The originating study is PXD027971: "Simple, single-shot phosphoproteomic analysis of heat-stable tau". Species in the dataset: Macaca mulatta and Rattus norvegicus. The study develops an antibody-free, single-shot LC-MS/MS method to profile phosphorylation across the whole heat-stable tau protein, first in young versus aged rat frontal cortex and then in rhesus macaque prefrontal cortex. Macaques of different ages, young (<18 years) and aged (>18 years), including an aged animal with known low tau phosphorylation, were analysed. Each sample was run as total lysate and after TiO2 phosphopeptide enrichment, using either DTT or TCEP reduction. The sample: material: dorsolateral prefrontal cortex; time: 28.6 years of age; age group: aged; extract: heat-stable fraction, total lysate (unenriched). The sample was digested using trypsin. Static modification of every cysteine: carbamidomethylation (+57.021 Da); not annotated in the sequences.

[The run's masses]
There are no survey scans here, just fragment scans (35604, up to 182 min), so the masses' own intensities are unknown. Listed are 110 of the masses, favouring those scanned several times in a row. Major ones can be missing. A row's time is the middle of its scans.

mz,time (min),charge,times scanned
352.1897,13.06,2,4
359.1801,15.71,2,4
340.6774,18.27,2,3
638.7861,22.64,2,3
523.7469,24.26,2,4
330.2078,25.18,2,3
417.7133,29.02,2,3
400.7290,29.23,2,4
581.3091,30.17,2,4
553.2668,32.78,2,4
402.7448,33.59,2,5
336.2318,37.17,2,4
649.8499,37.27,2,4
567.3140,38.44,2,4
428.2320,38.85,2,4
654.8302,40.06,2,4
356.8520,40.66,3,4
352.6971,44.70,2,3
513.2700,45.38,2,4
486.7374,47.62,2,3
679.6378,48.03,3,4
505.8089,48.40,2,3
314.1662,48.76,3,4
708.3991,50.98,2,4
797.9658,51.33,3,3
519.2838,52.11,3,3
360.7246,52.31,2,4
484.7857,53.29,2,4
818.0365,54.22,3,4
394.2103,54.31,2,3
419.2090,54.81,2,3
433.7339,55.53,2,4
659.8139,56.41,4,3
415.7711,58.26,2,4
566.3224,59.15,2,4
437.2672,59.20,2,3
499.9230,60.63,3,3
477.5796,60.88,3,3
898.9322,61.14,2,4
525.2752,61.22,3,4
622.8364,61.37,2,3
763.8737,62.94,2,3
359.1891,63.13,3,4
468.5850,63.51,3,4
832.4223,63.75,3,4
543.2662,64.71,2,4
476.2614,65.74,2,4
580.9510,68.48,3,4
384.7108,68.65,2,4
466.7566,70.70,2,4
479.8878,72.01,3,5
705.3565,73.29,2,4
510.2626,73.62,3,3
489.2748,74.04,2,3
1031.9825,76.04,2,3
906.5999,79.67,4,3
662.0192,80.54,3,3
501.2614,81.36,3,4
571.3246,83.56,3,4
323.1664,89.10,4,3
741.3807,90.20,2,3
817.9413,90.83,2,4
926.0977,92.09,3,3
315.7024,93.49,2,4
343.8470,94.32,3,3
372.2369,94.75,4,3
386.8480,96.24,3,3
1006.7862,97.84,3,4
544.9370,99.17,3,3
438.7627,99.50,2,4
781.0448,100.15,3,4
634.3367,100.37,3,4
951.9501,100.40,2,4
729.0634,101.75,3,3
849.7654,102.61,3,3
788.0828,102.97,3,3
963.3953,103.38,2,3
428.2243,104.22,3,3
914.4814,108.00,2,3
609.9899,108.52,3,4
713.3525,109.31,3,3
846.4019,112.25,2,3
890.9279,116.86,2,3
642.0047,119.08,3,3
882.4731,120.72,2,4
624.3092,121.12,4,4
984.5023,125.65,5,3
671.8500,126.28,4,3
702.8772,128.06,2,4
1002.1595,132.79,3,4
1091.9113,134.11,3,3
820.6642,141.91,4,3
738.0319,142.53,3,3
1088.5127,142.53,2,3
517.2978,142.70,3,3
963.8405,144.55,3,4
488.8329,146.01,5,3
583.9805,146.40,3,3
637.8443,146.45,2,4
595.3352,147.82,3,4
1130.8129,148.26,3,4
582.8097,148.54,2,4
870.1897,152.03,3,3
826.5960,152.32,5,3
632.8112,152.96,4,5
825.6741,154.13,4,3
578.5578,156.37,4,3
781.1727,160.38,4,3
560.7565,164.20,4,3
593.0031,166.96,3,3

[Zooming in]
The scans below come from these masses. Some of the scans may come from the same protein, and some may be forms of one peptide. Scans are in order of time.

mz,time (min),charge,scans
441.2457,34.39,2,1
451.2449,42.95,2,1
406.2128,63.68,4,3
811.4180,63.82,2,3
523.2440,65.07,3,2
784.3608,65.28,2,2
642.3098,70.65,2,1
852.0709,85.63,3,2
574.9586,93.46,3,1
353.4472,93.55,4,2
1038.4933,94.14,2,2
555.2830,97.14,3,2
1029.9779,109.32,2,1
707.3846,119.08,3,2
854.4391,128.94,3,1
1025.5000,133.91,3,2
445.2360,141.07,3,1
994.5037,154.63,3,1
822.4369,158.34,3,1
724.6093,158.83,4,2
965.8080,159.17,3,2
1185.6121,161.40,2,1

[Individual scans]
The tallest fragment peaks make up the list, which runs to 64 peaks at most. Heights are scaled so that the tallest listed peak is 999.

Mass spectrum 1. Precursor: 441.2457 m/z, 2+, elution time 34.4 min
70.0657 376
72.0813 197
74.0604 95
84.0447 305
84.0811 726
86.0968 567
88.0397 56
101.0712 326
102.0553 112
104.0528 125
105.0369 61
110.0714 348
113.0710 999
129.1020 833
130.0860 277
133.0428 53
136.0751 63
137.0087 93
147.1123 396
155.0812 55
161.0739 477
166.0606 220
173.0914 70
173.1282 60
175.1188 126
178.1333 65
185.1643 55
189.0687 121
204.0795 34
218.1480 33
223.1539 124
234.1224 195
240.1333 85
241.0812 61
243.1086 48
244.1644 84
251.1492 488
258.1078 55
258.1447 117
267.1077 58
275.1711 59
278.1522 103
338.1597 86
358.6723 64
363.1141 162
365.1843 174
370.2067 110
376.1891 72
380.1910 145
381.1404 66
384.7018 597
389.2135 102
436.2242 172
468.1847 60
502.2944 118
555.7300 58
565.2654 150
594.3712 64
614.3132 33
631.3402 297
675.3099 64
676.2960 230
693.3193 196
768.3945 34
Peak labels: y1-H2O (129.10); imm(K-NH3) (84.08); y6^2 (384.70); imm(L/I) (86.10); b2 (251.15); y1 (147.11); imm(H) (110.07); imm(Q) (101.07); imm(E-H2O) (84.04); y5 (631.34); y1-NH3 (130.09); b3 (380.19); a2 (223.15); y4 (502.29); y2-NH3 (258.14); imm(E) (102.06); y3 (389.21); y6-NH3^2 (376.19); y2 (275.17); y6 (768.39); y5-NH3 (614.31)
Proposed sequence: LHELNQK, probability 0.99
From: Spectrin alpha chain, non-erythrocytic 1 (SPTAN1, H9EN73)

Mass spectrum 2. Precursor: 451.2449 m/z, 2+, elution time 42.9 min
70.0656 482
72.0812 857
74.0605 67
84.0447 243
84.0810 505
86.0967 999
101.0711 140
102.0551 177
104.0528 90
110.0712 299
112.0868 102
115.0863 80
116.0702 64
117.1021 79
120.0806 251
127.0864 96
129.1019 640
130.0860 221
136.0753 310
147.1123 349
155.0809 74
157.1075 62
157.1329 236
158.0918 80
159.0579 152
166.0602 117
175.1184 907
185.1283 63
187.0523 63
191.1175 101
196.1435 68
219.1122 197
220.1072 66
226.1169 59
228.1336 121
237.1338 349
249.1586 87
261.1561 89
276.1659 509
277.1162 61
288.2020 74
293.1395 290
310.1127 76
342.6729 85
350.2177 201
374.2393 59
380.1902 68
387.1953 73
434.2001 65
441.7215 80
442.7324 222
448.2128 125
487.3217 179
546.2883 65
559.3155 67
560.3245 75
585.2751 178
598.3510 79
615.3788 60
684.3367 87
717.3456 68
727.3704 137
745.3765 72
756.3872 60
Peak labels: no ion series assigned
Proposed sequence: none found

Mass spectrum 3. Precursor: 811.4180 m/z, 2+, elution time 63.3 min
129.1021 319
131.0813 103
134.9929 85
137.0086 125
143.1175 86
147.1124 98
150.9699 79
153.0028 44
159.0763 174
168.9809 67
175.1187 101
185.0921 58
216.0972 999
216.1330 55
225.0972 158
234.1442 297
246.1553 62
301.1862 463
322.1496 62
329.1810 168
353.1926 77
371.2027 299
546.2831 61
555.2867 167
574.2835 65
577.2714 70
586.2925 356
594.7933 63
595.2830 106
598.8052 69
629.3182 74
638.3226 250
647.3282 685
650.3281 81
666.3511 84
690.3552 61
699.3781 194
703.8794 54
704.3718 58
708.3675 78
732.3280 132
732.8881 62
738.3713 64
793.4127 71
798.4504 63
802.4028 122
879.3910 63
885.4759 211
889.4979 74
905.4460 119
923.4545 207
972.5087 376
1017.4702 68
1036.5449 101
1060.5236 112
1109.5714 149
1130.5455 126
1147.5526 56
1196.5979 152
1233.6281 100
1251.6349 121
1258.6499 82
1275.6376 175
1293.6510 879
Peak labels: b3 (216.10); y12 (1293.65); y12^2 (647.33); a4 (301.19); y9 (972.51); y5 (586.29); y1-H2O (129.10); y3 (371.20); y2 (234.14); y12-H2O^2 (638.32); y8 (885.48); b10 (923.45); y6 (699.38); y12-H2O (1275.64); b2 (159.08); b4 (329.18); y10^2 (555.29); int(SH) (225.10); y11 (1196.60); y10 (1109.57); b13 (1251.63); b10-H2O (905.45); int(PSHSSV) (595.28); a2 (131.08); b11 (1036.54); b13-H2O (1233.63); y1 (147.11); b7 (650.33); y3-H2O (353.19); y11^2 (598.81); y7 (798.45); int(PSH) (322.15); y10-H2O^2 (546.28); int(PS) (185.09); y2-H2O (216.13)
Proposed sequence: SAGLPSHSSVISQHSK, probability 0.99
From: 28S ribosomal protein S36, mitochondrial (MRPS36, H9YXX5)

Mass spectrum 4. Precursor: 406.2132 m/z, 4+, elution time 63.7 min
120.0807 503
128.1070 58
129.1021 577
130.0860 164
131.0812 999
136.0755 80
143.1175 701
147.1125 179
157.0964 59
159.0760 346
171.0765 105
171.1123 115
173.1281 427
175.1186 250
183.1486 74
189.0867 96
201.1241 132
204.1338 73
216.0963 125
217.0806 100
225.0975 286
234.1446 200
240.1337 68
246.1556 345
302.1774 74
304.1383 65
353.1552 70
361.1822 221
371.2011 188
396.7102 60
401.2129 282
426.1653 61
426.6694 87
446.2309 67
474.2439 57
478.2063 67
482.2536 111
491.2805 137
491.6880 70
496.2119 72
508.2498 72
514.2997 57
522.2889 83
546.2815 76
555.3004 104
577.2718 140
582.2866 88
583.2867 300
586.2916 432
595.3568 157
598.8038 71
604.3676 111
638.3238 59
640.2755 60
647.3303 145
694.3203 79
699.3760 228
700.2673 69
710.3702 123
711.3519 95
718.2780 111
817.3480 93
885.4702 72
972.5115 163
Same neutral mass as scan 3, at another charge and at about the same time. Shared peaks include scan 3's y2, y3, y5, y6, y8, y9, y11^2 and y12^2.
Peak labels: a2 (131.08); y1-H2O (129.10); y5 (586.29); b2 (159.08); y6 (699.38); y2 (234.14); y3 (371.20); y1 (147.11); y1-NH3 (130.09); y9 (972.51); y12^2 (647.33); b3 (216.10); y10-H2O^2 (546.28); y8 (885.47); int(PSHSS) (496.21); y11^2 (598.80); int(SQH) (353.16); y12-H2O^2 (638.32)
Proposed sequence: SAGLPSHSSVISQHSK, probability 0.99
From: 28S ribosomal protein S36, mitochondrial (MRPS36, H9YXX5)

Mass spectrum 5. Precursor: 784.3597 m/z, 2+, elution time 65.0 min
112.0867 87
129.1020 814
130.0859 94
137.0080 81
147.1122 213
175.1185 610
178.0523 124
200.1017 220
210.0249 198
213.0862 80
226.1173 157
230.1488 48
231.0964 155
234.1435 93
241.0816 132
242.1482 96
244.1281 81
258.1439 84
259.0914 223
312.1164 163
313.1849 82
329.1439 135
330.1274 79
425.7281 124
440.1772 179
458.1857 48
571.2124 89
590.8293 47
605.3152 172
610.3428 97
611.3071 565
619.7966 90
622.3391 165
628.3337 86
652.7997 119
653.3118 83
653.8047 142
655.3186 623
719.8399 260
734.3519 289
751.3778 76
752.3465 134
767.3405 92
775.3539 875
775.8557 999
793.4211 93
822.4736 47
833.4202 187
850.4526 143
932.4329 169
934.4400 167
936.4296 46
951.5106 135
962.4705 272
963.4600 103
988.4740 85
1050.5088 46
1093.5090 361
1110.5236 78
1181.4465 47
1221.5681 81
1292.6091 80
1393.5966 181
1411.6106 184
Peak labels: precursor-NH3^2 (775.86); precursor-H2O^2 (775.35); y10^2 (655.32); y1 (175.12); y8-NH3 (1093.51); y5-NH3 (734.35); y7-NH3 (962.47); y11^2 (719.84); b2 (259.09); int(AQ) (200.10); y6-NH3 (833.42); b11 (1393.60); b4-H2O (440.18); y4-NH3 (605.32); y4 (622.34); b3-H2O (312.12); a2 (231.10); y6 (850.45); int(EAQ) (329.14); b2-H2O (241.08); y6^2 (425.73); y9^2 (619.80); b5-H2O (571.21); imm(R-NH3) (112.09); y9-NH3 (1221.57); y10-NH3 (1292.61); b3 (330.13); y8 (1110.52); y5 (751.38); b4 (458.19)
Proposed sequence: EEAQMEVEQYRR, probability 0.99
From: V-type proton ATPase subunit G 2 (ATP6V1G2, Q5TM18)

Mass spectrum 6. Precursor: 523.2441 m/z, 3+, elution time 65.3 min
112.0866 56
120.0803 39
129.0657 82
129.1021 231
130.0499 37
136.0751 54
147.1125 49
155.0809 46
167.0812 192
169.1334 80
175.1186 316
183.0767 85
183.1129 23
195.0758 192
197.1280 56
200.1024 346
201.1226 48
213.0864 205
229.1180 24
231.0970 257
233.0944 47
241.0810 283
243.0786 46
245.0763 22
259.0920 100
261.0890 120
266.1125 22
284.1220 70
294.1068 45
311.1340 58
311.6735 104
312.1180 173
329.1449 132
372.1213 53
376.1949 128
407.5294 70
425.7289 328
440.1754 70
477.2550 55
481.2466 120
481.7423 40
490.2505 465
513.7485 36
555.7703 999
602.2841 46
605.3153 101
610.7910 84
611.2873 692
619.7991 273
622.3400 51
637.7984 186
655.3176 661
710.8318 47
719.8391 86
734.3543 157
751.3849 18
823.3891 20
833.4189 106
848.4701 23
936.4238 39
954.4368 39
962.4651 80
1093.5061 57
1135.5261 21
Same neutral mass as scan 5, in a different charge state and at about the same time. Shared peaks include scan 5's b2, y1, y4, y5, y6^2, y9^2, y10^2 and y11^2.
Peak labels: y8^2 (555.77); y9-NH3^2 (611.29); y10^2 (655.32); y7^2 (490.25); int(AQ) (200.10); y6^2 (425.73); y1 (175.12); b2-H2O (241.08); y9^2 (619.80); a2 (231.10); b3-H2O (312.12); y5-NH3 (734.35); int(EAQ) (329.14); y5^2 (376.19); int(ME) (261.09); y7-H2O^2 (481.25); y6-NH3 (833.42); y4^2 (311.67); y4-NH3 (605.32); b2 (259.09); y11^2 (719.84); y9-H2O^2 (610.79); y7-NH3 (962.47); b4-H2O (440.18); int(EAQ-H2O) (311.13); y8-NH3 (1093.51); imm(R-NH3) (112.09); y3-NH3 (477.26); imm(Y) (136.08); y4 (622.34); int(EV-CO) (201.12); int(ME-CO) (233.09); y11-H2O^2 (710.83); int(ME-H2O) (243.08); int(EV) (229.12); y5 (751.38)
Proposed sequence: EEAQMEVEQYRR, probability 0.99
From: V-type proton ATPase subunit G 2 (ATP6V1G2, Q5TM18)

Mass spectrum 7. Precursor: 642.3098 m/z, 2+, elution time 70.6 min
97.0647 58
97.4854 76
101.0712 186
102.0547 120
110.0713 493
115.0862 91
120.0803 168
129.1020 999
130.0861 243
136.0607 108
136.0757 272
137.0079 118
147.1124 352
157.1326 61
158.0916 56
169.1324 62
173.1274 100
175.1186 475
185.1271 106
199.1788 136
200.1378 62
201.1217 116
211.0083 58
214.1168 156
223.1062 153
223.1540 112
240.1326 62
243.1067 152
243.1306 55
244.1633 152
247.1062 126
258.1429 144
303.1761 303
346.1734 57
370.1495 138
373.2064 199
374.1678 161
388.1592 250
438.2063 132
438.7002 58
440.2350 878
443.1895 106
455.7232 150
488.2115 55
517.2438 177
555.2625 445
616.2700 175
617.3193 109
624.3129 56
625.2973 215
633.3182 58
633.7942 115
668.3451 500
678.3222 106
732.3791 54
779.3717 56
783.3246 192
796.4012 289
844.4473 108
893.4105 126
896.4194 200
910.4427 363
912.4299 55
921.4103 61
Peak labels: y4 (440.24); y6 (668.35); imm(H) (110.07); y1 (175.12); y5 (555.26); y8 (910.44); y3 (303.18); y7 (796.40); imm(Y) (136.08); imm(Q) (101.07); b5 (616.27); b3 (374.17); int(VN) (214.12); int(NQ) (243.11); y8^2 (455.72); y8-NH3 (893.41); a2 (247.11); precursor-NH3^2 (633.79); a3 (346.17); y1-NH3 (158.09); y7-NH3 (779.37); b4 (488.21)
Proposed sequence: (pyro)-QYVNQLDHGAR, probability 0.99
From: Dystrobrevin alpha (DTNA, F7ELA6)

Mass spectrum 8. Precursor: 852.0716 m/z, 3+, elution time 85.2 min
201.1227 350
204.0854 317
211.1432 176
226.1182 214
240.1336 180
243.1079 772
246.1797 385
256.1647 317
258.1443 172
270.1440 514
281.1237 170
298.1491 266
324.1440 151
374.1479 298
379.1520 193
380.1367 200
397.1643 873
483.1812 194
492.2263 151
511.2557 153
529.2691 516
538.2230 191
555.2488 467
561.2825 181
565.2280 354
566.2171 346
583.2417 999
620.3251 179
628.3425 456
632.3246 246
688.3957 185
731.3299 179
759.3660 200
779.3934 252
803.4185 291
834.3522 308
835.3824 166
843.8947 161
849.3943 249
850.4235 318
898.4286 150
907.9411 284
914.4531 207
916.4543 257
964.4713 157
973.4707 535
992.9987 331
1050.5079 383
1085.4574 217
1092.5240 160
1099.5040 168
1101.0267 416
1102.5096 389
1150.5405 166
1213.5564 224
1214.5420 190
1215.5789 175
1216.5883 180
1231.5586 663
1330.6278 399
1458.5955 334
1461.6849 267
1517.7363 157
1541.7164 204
Peak labels: y11 (1231.56); y9 (973.47); y12 (1330.63); y10 (1102.51); y2 (246.18); y13 (1461.68); y8 (916.45); y7 (779.39); y6 (632.32); y11-H2O (1213.56); y11-NH3 (1214.54); y5 (561.28); y13^2 (731.33); b10 (1092.52); b9^2 (511.26); y8-H2O (898.43)
Proposed sequence: IKAVT(ph)QKGN(deam)AMVEEGHFAAEDVK isolated at M+1, probability 0.70; or IKAVT(ph)Q(deam)KGNAMVEEGHFAAEDVK isolated at M+1, probability 0.20
From: Spectrin alpha chain, non-erythrocytic 1 (SPTAN1, H9EN73)

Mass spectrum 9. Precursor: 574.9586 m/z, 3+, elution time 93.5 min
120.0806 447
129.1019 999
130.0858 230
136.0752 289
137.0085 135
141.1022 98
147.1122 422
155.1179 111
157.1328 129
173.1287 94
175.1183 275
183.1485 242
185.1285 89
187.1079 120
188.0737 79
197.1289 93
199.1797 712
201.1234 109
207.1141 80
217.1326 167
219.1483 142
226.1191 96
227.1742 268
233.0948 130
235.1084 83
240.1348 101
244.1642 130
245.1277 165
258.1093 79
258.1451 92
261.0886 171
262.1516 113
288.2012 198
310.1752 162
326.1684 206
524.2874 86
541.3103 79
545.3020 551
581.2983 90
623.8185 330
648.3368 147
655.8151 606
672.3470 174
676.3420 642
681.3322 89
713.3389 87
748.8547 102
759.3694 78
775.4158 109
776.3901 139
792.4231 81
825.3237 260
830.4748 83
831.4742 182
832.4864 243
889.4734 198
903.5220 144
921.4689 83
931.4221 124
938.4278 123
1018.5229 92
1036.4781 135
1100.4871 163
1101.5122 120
Peak labels: y1-H2O (129.10); a2 (199.18); y11^2 (655.82); y1 (147.11); y11-CH4SO^2 (623.82); imm(Y) (136.08); b2 (227.17); y1-NH3 (130.09); int(DPL) (326.17); y9 (1100.49); y2 (310.18); y13^2 (748.85); y5 (581.30); y8-CH4SO (921.47); y7-CH4SO (792.42)
Proposed sequence: ILADPLDEM(ox)KAEAYK, probability 0.99
From: Reticulon (RTN1, I2CY00)
Likely also present: MELQEMQLK (2+, m/z 575.29): b2 (261.09); y5 (648.34); y6 (776.39); y7 (889.47); y8 (1018.52)

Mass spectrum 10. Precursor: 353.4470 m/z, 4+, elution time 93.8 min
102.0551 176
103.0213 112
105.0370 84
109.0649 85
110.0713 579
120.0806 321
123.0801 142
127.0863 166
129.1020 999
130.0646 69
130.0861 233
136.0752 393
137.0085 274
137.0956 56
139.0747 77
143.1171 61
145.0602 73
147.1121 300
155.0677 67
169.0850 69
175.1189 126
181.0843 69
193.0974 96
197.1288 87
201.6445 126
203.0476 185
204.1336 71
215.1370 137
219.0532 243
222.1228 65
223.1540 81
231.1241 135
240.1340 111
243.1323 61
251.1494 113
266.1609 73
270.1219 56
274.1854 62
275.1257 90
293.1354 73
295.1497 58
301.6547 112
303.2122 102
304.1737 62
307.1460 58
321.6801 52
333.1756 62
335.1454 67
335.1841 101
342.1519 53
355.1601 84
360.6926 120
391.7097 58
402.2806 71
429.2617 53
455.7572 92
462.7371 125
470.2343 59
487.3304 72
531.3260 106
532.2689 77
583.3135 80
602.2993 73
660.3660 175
Peak labels: no ion series assigned
Proposed sequence: unidentified

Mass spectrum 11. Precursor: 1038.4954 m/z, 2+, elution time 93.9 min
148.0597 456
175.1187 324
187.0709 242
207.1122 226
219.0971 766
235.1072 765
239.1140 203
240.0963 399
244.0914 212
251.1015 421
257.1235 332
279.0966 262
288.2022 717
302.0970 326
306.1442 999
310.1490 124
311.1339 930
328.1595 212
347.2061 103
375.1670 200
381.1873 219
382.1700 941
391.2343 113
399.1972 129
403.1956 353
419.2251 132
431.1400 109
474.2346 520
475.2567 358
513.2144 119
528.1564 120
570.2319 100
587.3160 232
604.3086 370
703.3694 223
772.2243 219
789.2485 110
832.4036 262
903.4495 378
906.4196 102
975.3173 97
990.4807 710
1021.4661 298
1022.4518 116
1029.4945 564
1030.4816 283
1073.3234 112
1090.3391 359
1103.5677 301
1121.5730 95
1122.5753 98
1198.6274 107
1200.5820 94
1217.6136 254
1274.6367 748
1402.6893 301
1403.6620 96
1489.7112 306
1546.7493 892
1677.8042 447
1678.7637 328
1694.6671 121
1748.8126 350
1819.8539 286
Peak labels: b4-NH3 (382.17); b3-NH3 (311.13); y15 (1546.75); y12 (1274.64); y9 (990.48); precursor-H2O^2 (1029.49); y16 (1677.80); b2-NH3 (240.10); y8 (903.45); y5 (604.31); y4 (475.26); y17 (1748.81); b2 (257.12); y1 (175.12); y14 (1489.71); y10 (1103.57); y13 (1402.69); y18 (1819.85); y7 (832.40); y11 (1217.61); y6 (703.37); b4-H2O (381.19); b3 (328.16); b2-H2O (239.11); b4 (399.20); b3-H2O (310.15); b5-NH3 (513.21); y3 (347.21); b6-NH3 (570.23); y11-NH3 (1200.58)
Proposed sequence: QQAAMGSQGNLSAEVEQATR, probability 0.99
From: V-type proton ATPase subunit G 2 (ATP6V1G2, Q5TM18)

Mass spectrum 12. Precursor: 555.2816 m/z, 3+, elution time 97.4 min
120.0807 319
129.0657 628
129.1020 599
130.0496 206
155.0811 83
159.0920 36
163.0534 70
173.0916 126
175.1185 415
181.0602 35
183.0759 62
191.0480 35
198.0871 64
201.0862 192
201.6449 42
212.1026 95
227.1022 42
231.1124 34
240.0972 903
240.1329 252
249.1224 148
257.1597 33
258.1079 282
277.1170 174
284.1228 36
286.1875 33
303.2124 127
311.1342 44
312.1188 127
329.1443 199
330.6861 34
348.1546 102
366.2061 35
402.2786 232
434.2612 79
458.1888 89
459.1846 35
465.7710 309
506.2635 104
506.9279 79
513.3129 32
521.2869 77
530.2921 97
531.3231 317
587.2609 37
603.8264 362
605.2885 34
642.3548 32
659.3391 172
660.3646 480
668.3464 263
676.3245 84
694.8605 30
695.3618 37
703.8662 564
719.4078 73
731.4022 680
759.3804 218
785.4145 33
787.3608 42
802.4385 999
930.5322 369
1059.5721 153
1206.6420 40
Peak labels: y8 (802.44); y7 (731.40); y1-H2O (129.10); y9 (930.53); y9^2 (465.77); b14^2 (759.38); y10-NH3^2 (521.29); y7^2 (366.21); y8-NH3 (785.41)
Proposed sequence: EMLTMQKAIEPTGSK, probability 0.55
From: Zinc finger imprinted 3 (ZIM3, F7FCB2), if the peptide is right

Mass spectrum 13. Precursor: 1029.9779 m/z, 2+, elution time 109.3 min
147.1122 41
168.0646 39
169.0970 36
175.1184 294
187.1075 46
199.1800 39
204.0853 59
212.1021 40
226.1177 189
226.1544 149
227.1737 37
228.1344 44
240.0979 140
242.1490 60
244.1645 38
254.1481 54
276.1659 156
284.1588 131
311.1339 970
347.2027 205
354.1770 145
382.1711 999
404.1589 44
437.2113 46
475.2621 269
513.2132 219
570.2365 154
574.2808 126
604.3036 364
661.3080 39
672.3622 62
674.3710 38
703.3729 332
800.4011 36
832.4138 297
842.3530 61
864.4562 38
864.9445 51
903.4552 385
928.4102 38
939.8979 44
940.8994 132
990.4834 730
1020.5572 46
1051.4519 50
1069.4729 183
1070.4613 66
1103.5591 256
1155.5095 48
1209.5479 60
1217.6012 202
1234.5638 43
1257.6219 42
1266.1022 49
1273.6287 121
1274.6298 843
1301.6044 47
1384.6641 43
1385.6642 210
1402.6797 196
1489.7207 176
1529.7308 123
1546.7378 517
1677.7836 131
Relative to scan 11, the neutral mass is about 17.03 Da lighter. Shared peaks include scan 11's y9, y10, y11, y12, y13, y14, y15 and y16. Shifted by that mass: that scan's b4 to 382.17.
Peak labels: b4 (382.17); b3 (311.13); y12 (1274.63); y9 (990.48); y15 (1546.74); y8 (903.46); y5 (604.30); y6 (703.37); y7 (832.41); y1 (175.12); y4 (475.26); y10 (1103.56); b5 (513.21); y13-NH3 (1385.66); y3 (347.20); y11 (1217.60); y13 (1402.68); b11 (1069.47); y14 (1489.72); y2 (276.17); b6 (570.24); a4 (354.18); b2 (240.10); y16 (1677.78); y15-NH3 (1529.73); b9 (842.35); b11-H2O (1051.45); int(MGSQ) (404.16); int(NL) (228.13); y13-H2O (1384.66); a2 (212.10)
Proposed sequence: (pyro)-QQAAMGSQGNLSAEVEQATR, probability 0.99
From: V-type proton ATPase subunit G 2 (ATP6V1G2, Q5TM18)

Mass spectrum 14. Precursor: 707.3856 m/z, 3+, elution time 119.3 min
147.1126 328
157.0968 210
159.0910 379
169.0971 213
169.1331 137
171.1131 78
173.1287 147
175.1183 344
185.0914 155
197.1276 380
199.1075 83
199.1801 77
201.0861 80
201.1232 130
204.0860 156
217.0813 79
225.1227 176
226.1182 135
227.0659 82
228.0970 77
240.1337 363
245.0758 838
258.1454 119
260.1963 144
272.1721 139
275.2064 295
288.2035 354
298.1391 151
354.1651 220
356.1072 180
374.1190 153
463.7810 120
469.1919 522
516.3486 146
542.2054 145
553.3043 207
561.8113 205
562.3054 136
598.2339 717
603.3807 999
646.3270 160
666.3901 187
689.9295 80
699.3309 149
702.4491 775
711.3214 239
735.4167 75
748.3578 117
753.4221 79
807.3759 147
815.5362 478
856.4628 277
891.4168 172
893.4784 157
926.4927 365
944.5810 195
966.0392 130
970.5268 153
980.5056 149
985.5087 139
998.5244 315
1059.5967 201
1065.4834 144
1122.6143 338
Peak labels: y8 (926.49); b4-NH3^2 (240.13); b3-H2O^2 (175.12); y10 (1122.61); y1 (147.11); b10 (998.52); b5 (553.30); y10^2 (561.81); b6 (666.39); b9-H2O (893.48); a10 (970.53); b10-H2O (980.51); y2 (260.20); int(GIS) (258.15); b7 (753.42); b7-H2O (735.42)
Proposed sequence: RLPEGISASSPVAEEHSLIK, probability 0.90
From: Dystrobrevin alpha (DTNA, F7ELA6)

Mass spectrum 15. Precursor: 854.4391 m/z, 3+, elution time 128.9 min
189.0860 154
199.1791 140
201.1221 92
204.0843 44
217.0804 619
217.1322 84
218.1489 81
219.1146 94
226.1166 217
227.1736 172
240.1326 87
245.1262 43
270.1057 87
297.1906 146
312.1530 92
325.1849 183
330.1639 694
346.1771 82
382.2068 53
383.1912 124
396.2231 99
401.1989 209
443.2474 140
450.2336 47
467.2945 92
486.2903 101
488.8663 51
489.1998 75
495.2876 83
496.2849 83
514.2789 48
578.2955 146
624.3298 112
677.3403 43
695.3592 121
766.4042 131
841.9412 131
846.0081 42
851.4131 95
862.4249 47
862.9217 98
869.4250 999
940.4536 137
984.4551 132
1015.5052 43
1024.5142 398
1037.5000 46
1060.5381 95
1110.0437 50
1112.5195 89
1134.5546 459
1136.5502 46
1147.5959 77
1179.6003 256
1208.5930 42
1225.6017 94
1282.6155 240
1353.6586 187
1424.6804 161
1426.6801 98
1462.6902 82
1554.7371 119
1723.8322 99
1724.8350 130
Peak labels: y9 (869.43); b3 (330.16); b2 (217.08); y22^2 (1024.51); y13 (1282.62); int(PAG) (226.12); y14 (1353.66); int(PAGV) (325.18); int(IL) (227.17); y15 (1424.68); a2 (189.09); y6 (578.30); int(IL-CO) (199.18); b4 (443.25); y20^2 (940.45); y10 (984.46); y18+i (1724.84); a5 (486.29); y18 (1723.83); y18^2+i (862.92); y9-H2O (851.41); y12 (1225.60); b3-H2O (312.15); y2-NH3 (201.12); y11 (1112.52); int(APA) (240.13); int(DPG) (270.11); int(PAGVGL) (495.29); b5-H2O (496.28); y2 (218.15); int(PAGVG) (382.21); b5 (514.28); y18^2 (862.42); y4 (450.23); y14^2 (677.34); y22-H2O^2 (1015.51); y12-NH3 (1208.59)
Proposed sequence: SEILAPAGVGLEAAGLQDPGHGAMTAK, probability 0.99
From: Rab11 family-interacting protein 5 (RAB11FIP5, F7AFF0)

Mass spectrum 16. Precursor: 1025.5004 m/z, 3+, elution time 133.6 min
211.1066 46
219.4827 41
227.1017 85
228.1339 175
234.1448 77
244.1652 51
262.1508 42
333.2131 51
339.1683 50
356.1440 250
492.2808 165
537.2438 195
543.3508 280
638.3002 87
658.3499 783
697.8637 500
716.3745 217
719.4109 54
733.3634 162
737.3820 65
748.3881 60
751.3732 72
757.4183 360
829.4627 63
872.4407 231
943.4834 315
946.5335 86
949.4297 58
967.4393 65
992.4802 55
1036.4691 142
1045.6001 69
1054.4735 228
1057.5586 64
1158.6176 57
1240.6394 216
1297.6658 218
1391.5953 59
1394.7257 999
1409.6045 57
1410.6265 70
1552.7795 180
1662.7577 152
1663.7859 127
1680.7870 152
Peak labels: y14 (1394.73); y6 (658.35); y14^2 (697.86); y7 (757.42); y9 (943.48); int(PEE) (356.14); y8 (872.44); b10 (1054.47); y13 (1297.67); y12 (1240.64); b5 (537.24); y16 (1552.78); b7-H2O (733.36); b16 (1680.79); b16-H2O (1662.76); b10-H2O (1036.47); b6 (638.30); int(PE) (227.10); b7 (751.37); b9 (967.44); y15^2 (748.39); b13-H2O (1391.60); b9-H2O (949.43); b13 (1409.60); y2 (262.15)
Proposed sequence: ENGHVTISESPEELGTPGPSLADVPGLESR, probability 0.99
From: Reticulon (RTN1, I2CY00)

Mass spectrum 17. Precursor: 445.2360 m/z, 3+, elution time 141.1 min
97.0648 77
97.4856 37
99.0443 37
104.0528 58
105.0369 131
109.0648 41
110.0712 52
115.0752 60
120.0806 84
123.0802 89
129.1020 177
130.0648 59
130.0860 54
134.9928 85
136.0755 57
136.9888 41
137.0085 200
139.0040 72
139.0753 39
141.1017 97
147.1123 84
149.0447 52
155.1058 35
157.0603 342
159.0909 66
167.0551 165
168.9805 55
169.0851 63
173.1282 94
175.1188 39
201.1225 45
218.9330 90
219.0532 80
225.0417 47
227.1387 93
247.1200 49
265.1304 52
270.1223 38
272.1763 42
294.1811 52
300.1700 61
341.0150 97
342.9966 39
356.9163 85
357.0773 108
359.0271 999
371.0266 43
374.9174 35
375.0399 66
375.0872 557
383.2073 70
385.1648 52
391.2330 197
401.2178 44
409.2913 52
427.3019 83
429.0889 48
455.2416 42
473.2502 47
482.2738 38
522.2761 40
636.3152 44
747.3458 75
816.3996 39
Peak labels: y3 (391.23); y1-H2O (129.10); y1 (147.11); imm(F) (120.08); b3-H2O (383.21); imm(W) (159.09); b2 (300.17); imm(M) (104.05); y1-NH3 (130.09); y2 (294.18); b3 (401.22); y5 (636.32); a2 (272.18); y4 (522.28); y7-H2O (816.40); b4-H2O (482.27)
Proposed sequence: LWTVPTNMPFK, probability 0.99
From: Oligodendrocyte-myelin glycoprotein (OMG, F7GZA4)

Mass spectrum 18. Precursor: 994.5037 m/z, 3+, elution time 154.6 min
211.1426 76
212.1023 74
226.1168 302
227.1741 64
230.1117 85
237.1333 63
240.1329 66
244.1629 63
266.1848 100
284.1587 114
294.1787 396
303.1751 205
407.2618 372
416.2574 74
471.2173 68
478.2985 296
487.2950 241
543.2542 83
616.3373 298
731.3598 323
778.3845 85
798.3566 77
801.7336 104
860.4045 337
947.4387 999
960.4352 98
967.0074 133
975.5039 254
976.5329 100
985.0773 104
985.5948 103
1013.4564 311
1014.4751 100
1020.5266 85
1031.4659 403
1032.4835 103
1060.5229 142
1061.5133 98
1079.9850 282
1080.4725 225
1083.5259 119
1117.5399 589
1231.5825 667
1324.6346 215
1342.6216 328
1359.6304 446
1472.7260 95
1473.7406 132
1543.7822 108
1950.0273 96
Peak labels: y8 (947.44); y11 (1231.58); y10 (1117.54); y12 (1359.63); b10 (1031.47); int(PPV) (294.18); int(PPVI) (407.26); y7 (860.40); y12-NH3 (1342.62); y6 (731.36); b10-H2O (1013.46); y5 (616.34); int(PPVIA) (478.30); y18^2 (975.50); y4 (487.30); b13 (1324.63); y2 (303.18); y9 (1060.52); y18-NH3^2 (967.01); y13+i (1473.74); y14 (1543.78); b9 (960.44); y18 (1950.03); y13 (1472.73); int(TQ) (230.11); int(PSWTA) (543.25); int(TQ-H2O) (212.10); y3 (416.26); b5-H2O (471.22)
Proposed sequence: ATTQSPSWTAPPVIALQNGLSEDEALQR isolated at M+1, probability 0.99
From: AN1-type zinc finger protein 2B (ZFAND2B, F7B7Y4)

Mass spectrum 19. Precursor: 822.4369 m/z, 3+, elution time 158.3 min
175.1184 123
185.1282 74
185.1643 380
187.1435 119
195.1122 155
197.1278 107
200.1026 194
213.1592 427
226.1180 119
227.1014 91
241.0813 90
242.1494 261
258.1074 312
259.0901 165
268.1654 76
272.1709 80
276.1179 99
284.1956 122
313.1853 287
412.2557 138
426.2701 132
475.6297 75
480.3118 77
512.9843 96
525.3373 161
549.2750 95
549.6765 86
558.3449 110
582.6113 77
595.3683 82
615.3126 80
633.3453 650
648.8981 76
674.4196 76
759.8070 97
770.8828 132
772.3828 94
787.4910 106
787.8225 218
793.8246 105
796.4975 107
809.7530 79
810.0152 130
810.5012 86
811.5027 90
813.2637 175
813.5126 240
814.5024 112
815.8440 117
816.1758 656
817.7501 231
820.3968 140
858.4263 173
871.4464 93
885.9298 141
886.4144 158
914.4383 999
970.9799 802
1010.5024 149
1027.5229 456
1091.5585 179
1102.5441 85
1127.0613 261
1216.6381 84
Peak labels: y15^2 (914.44); y16^2 (970.98); y10^2 (633.35); y17^2 (1027.52); b2 (213.16); a2 (185.16); int(LAQ) (313.19); int(QL) (242.15); y19^2 (1127.06); int(AQ) (200.10); y18^2 (1091.56); b5 (525.34); y8 (1010.50); y14^2 (885.93); y13^2 (820.40); b4 (412.26); int(LAQL) (426.27); y12^2 (770.88); y1 (175.12); b3 (284.20); int(PQ) (226.12); y4 (549.28); int(LA) (185.13)
Proposed sequence: VLAQLLGMVCDVRPQVHPNYR, probability 0.99
From: V-type proton ATPase subunit G 2 (ATP6V1G2, Q5TM18)

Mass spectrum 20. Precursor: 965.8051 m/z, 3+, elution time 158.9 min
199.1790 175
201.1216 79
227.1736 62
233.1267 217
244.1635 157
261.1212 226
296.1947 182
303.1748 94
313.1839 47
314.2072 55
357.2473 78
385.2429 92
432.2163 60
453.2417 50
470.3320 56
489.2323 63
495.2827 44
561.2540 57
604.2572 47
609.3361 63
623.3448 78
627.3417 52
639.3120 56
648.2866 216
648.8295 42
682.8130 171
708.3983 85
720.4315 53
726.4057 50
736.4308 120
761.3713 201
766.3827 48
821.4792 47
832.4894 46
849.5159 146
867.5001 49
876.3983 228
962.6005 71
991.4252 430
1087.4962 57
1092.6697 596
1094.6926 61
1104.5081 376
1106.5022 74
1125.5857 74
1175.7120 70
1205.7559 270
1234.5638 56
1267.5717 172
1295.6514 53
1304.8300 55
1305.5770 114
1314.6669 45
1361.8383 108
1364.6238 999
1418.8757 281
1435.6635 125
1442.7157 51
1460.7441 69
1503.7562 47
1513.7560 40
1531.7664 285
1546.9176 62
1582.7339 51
Peak labels: y11 (1364.62); y8 (991.43); y9 (1104.51); b13 (1531.77); y7 (876.40); int(PY) (261.12); int(PY-CO) (233.13); y5 (648.29); y6 (761.37); a2 (199.18); y10 (1267.57); y11^2 (682.81); y12 (1435.66); y2 (303.17); b9 (1125.59); b12 (1460.74); int(PYID) (489.23); b2 (227.17); y3 (432.22); y4 (561.25); b6 (720.43); b11-H2O (1295.65); y13 (1582.73); b12-H2O (1442.72); b7 (867.50); b13^2 (766.38); int(PYIDD) (604.26); b13-H2O (1513.76)
Proposed sequence: IIKDHLFEESTFAPYIDDLSEEQR, probability 0.99
From: Reticulon (RTN1, I2CY00)
Likely also present: VTIAQGGVLPNIQAVLLPK (2+, m/z 966.09): b2 (201.12); y2 (244.16); b3 (314.21); y3 (357.25); b4 (385.24); y4 (470.33); b7 (627.34); b8 (726.41); y10 (1092.67); y11 (1205.76); y13 (1361.84); y15 (1546.92)

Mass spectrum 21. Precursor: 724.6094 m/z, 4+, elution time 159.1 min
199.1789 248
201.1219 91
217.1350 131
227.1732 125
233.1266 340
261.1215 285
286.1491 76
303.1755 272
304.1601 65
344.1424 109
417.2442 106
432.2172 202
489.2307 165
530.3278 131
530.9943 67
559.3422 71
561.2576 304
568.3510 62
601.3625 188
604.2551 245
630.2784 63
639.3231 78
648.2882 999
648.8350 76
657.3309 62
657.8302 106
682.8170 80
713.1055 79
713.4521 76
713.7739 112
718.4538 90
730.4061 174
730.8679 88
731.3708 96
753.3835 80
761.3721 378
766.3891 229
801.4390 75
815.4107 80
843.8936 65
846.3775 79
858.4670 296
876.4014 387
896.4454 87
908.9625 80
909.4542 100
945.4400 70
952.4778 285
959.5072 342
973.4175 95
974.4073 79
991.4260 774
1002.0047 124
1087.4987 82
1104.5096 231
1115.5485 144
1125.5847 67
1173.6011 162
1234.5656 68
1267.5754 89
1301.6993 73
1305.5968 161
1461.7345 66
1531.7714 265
The same neutral mass as scan 20, in a different charge state and at about the same time. Recurring here: scan 20's y4, y5, y6, y7, y8, y9, y10 and y11^2.
Peak labels: y5 (648.29); y8 (991.43); y7 (876.40); y6 (761.37); int(PY-CO) (233.13); y4 (561.26); int(PY) (261.12); y2 (303.18); b13 (1531.77); a2 (199.18); int(PYIDD) (604.26); y9 (1104.51); b13^2 (766.39); y3 (432.22); int(PYID) (489.23); b19-H2O^2 (1115.55); b2 (227.17); int(IDD) (344.14); b12^2+i (731.37); y8-H2O (973.42); int(LS) (201.12); y10 (1267.58); b12^2 (730.87); b15^2 (896.45); y11^2 (682.82); y8-NH3 (974.41); y2-NH3 (286.15); b9 (1125.58); y5-H2O (630.28); b11^2 (657.33)
Proposed sequence: IIKDHLFEESTFAPYIDDLSEEQR, probability 0.99
From: Reticulon (RTN1, I2CY00)

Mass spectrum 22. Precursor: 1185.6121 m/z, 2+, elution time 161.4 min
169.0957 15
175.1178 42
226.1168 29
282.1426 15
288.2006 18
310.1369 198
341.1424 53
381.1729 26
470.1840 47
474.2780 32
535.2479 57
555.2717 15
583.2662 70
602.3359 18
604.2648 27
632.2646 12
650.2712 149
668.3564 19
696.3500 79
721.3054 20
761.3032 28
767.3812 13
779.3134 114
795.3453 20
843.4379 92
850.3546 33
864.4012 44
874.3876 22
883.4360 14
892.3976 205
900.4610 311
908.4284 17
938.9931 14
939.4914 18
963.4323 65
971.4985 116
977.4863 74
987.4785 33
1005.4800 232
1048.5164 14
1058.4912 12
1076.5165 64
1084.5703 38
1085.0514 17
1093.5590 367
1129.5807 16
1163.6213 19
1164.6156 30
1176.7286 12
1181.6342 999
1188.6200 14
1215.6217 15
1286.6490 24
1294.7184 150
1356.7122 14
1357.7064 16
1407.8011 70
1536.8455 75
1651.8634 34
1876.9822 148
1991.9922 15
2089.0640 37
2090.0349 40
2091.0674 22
Peak labels: y11 (1181.63); y20^2 (1093.56); y8 (900.46); int(PPD) (310.14); y12 (1294.72); int(PPDPQD) (650.27); y17 (1876.98); y9 (971.50); y7 (843.44); int(PQDELL) (696.35); y14 (1536.85); int(PQDEL) (583.27); y13 (1407.80); int(PPDPQ) (535.25); int(DPQ) (341.14); int(PQDE) (470.18); y1 (175.12); y19 (2089.06); y15 (1651.86); y3 (474.28); y11-NH3 (1164.62); int(PQ) (226.12); int(APPD) (381.17); y11-H2O (1163.62); y2 (288.20); y17^2+i (939.49); y4 (602.34); y20-NH3^2 (1085.05); b3 (282.14); y18 (1991.99); int(AP) (169.10); y17^2 (938.99); y8-NH3 (883.44)
Proposed sequence: (ac)-AAPPDPQDELLPLAGPGSQWLR, probability 0.99
From: Reticulon (RTN1, I2CY00)

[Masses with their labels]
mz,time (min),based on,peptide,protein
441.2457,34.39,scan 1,LHELNQK,SPTAN1
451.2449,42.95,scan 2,no label,-
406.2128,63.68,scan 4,SAGLPSHSSVISQHSK,MRPS36
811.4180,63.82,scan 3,SAGLPSHSSVISQHSK,MRPS36
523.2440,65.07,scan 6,EEAQMEVEQYRR,ATP6V1G2
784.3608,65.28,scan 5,EEAQMEVEQYRR,ATP6V1G2
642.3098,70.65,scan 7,(pyro)-QYVNQLDHGAR,DTNA
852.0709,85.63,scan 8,IKAVT(ph)QKGN(deam)AMVEEGHFAAEDVK isolated at M+1 (uncertain),SPTAN1
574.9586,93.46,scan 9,ILADPLDEM(ox)KAEAYK,RTN1
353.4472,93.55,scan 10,no label,-
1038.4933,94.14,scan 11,QQAAMGSQGNLSAEVEQATR,ATP6V1G2
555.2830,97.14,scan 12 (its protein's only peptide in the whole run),EMLTMQKAIEPTGSK (uncertain),"ZIM3, if the peptide is right (rests on one peptide)"
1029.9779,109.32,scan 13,(pyro)-QQAAMGSQGNLSAEVEQATR,ATP6V1G2
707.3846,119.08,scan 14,RLPEGISASSPVAEEHSLIK,DTNA
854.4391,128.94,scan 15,SEILAPAGVGLEAAGLQDPGHGAMTAK,RAB11FIP5
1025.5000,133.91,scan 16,ENGHVTISESPEELGTPGPSLADVPGLESR,RTN1
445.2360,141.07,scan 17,LWTVPTNMPFK,OMG
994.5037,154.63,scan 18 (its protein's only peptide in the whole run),ATTQSPSWTAPPVIALQNGLSEDEALQR isolated at M+1,ZFAND2B (rests on one peptide)
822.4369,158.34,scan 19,VLAQLLGMVCDVRPQVHPNYR,ATP6V1G2
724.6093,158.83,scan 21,IIKDHLFEESTFAPYIDDLSEEQR,RTN1
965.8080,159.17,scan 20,IIKDHLFEESTFAPYIDDLSEEQR,RTN1
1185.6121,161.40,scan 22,(ac)-AAPPDPQDELLPLAGPGSQWLR,RTN1

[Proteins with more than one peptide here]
- Scans 1 and 8: 2 peptides of Spectrin alpha chain, non-erythrocytic 1 (SPTAN1, H9EN73). These scans cover residues 840-862 and 865-871 of its 2477 residues.
- Scans 5, 6, 11, 13 and 19: 3 peptides of V-type proton ATPase subunit G 2 (ATP6V1G2, Q5TM18). These scans cover residues 38-49, 59-78 and 95-115 of its 118 residues.
- Scans 7 and 14: 2 peptides of Dystrobrevin alpha (DTNA, F7ELA6). These scans cover residues 364-394 of its 772 residues.
- Scans 9, 16, 20, 21 and 22: 4 peptides of Reticulon (RTN1, I2CY00). These scans cover residues 2-23, 130-159, 181-195 and 249-272 of its 776 residues.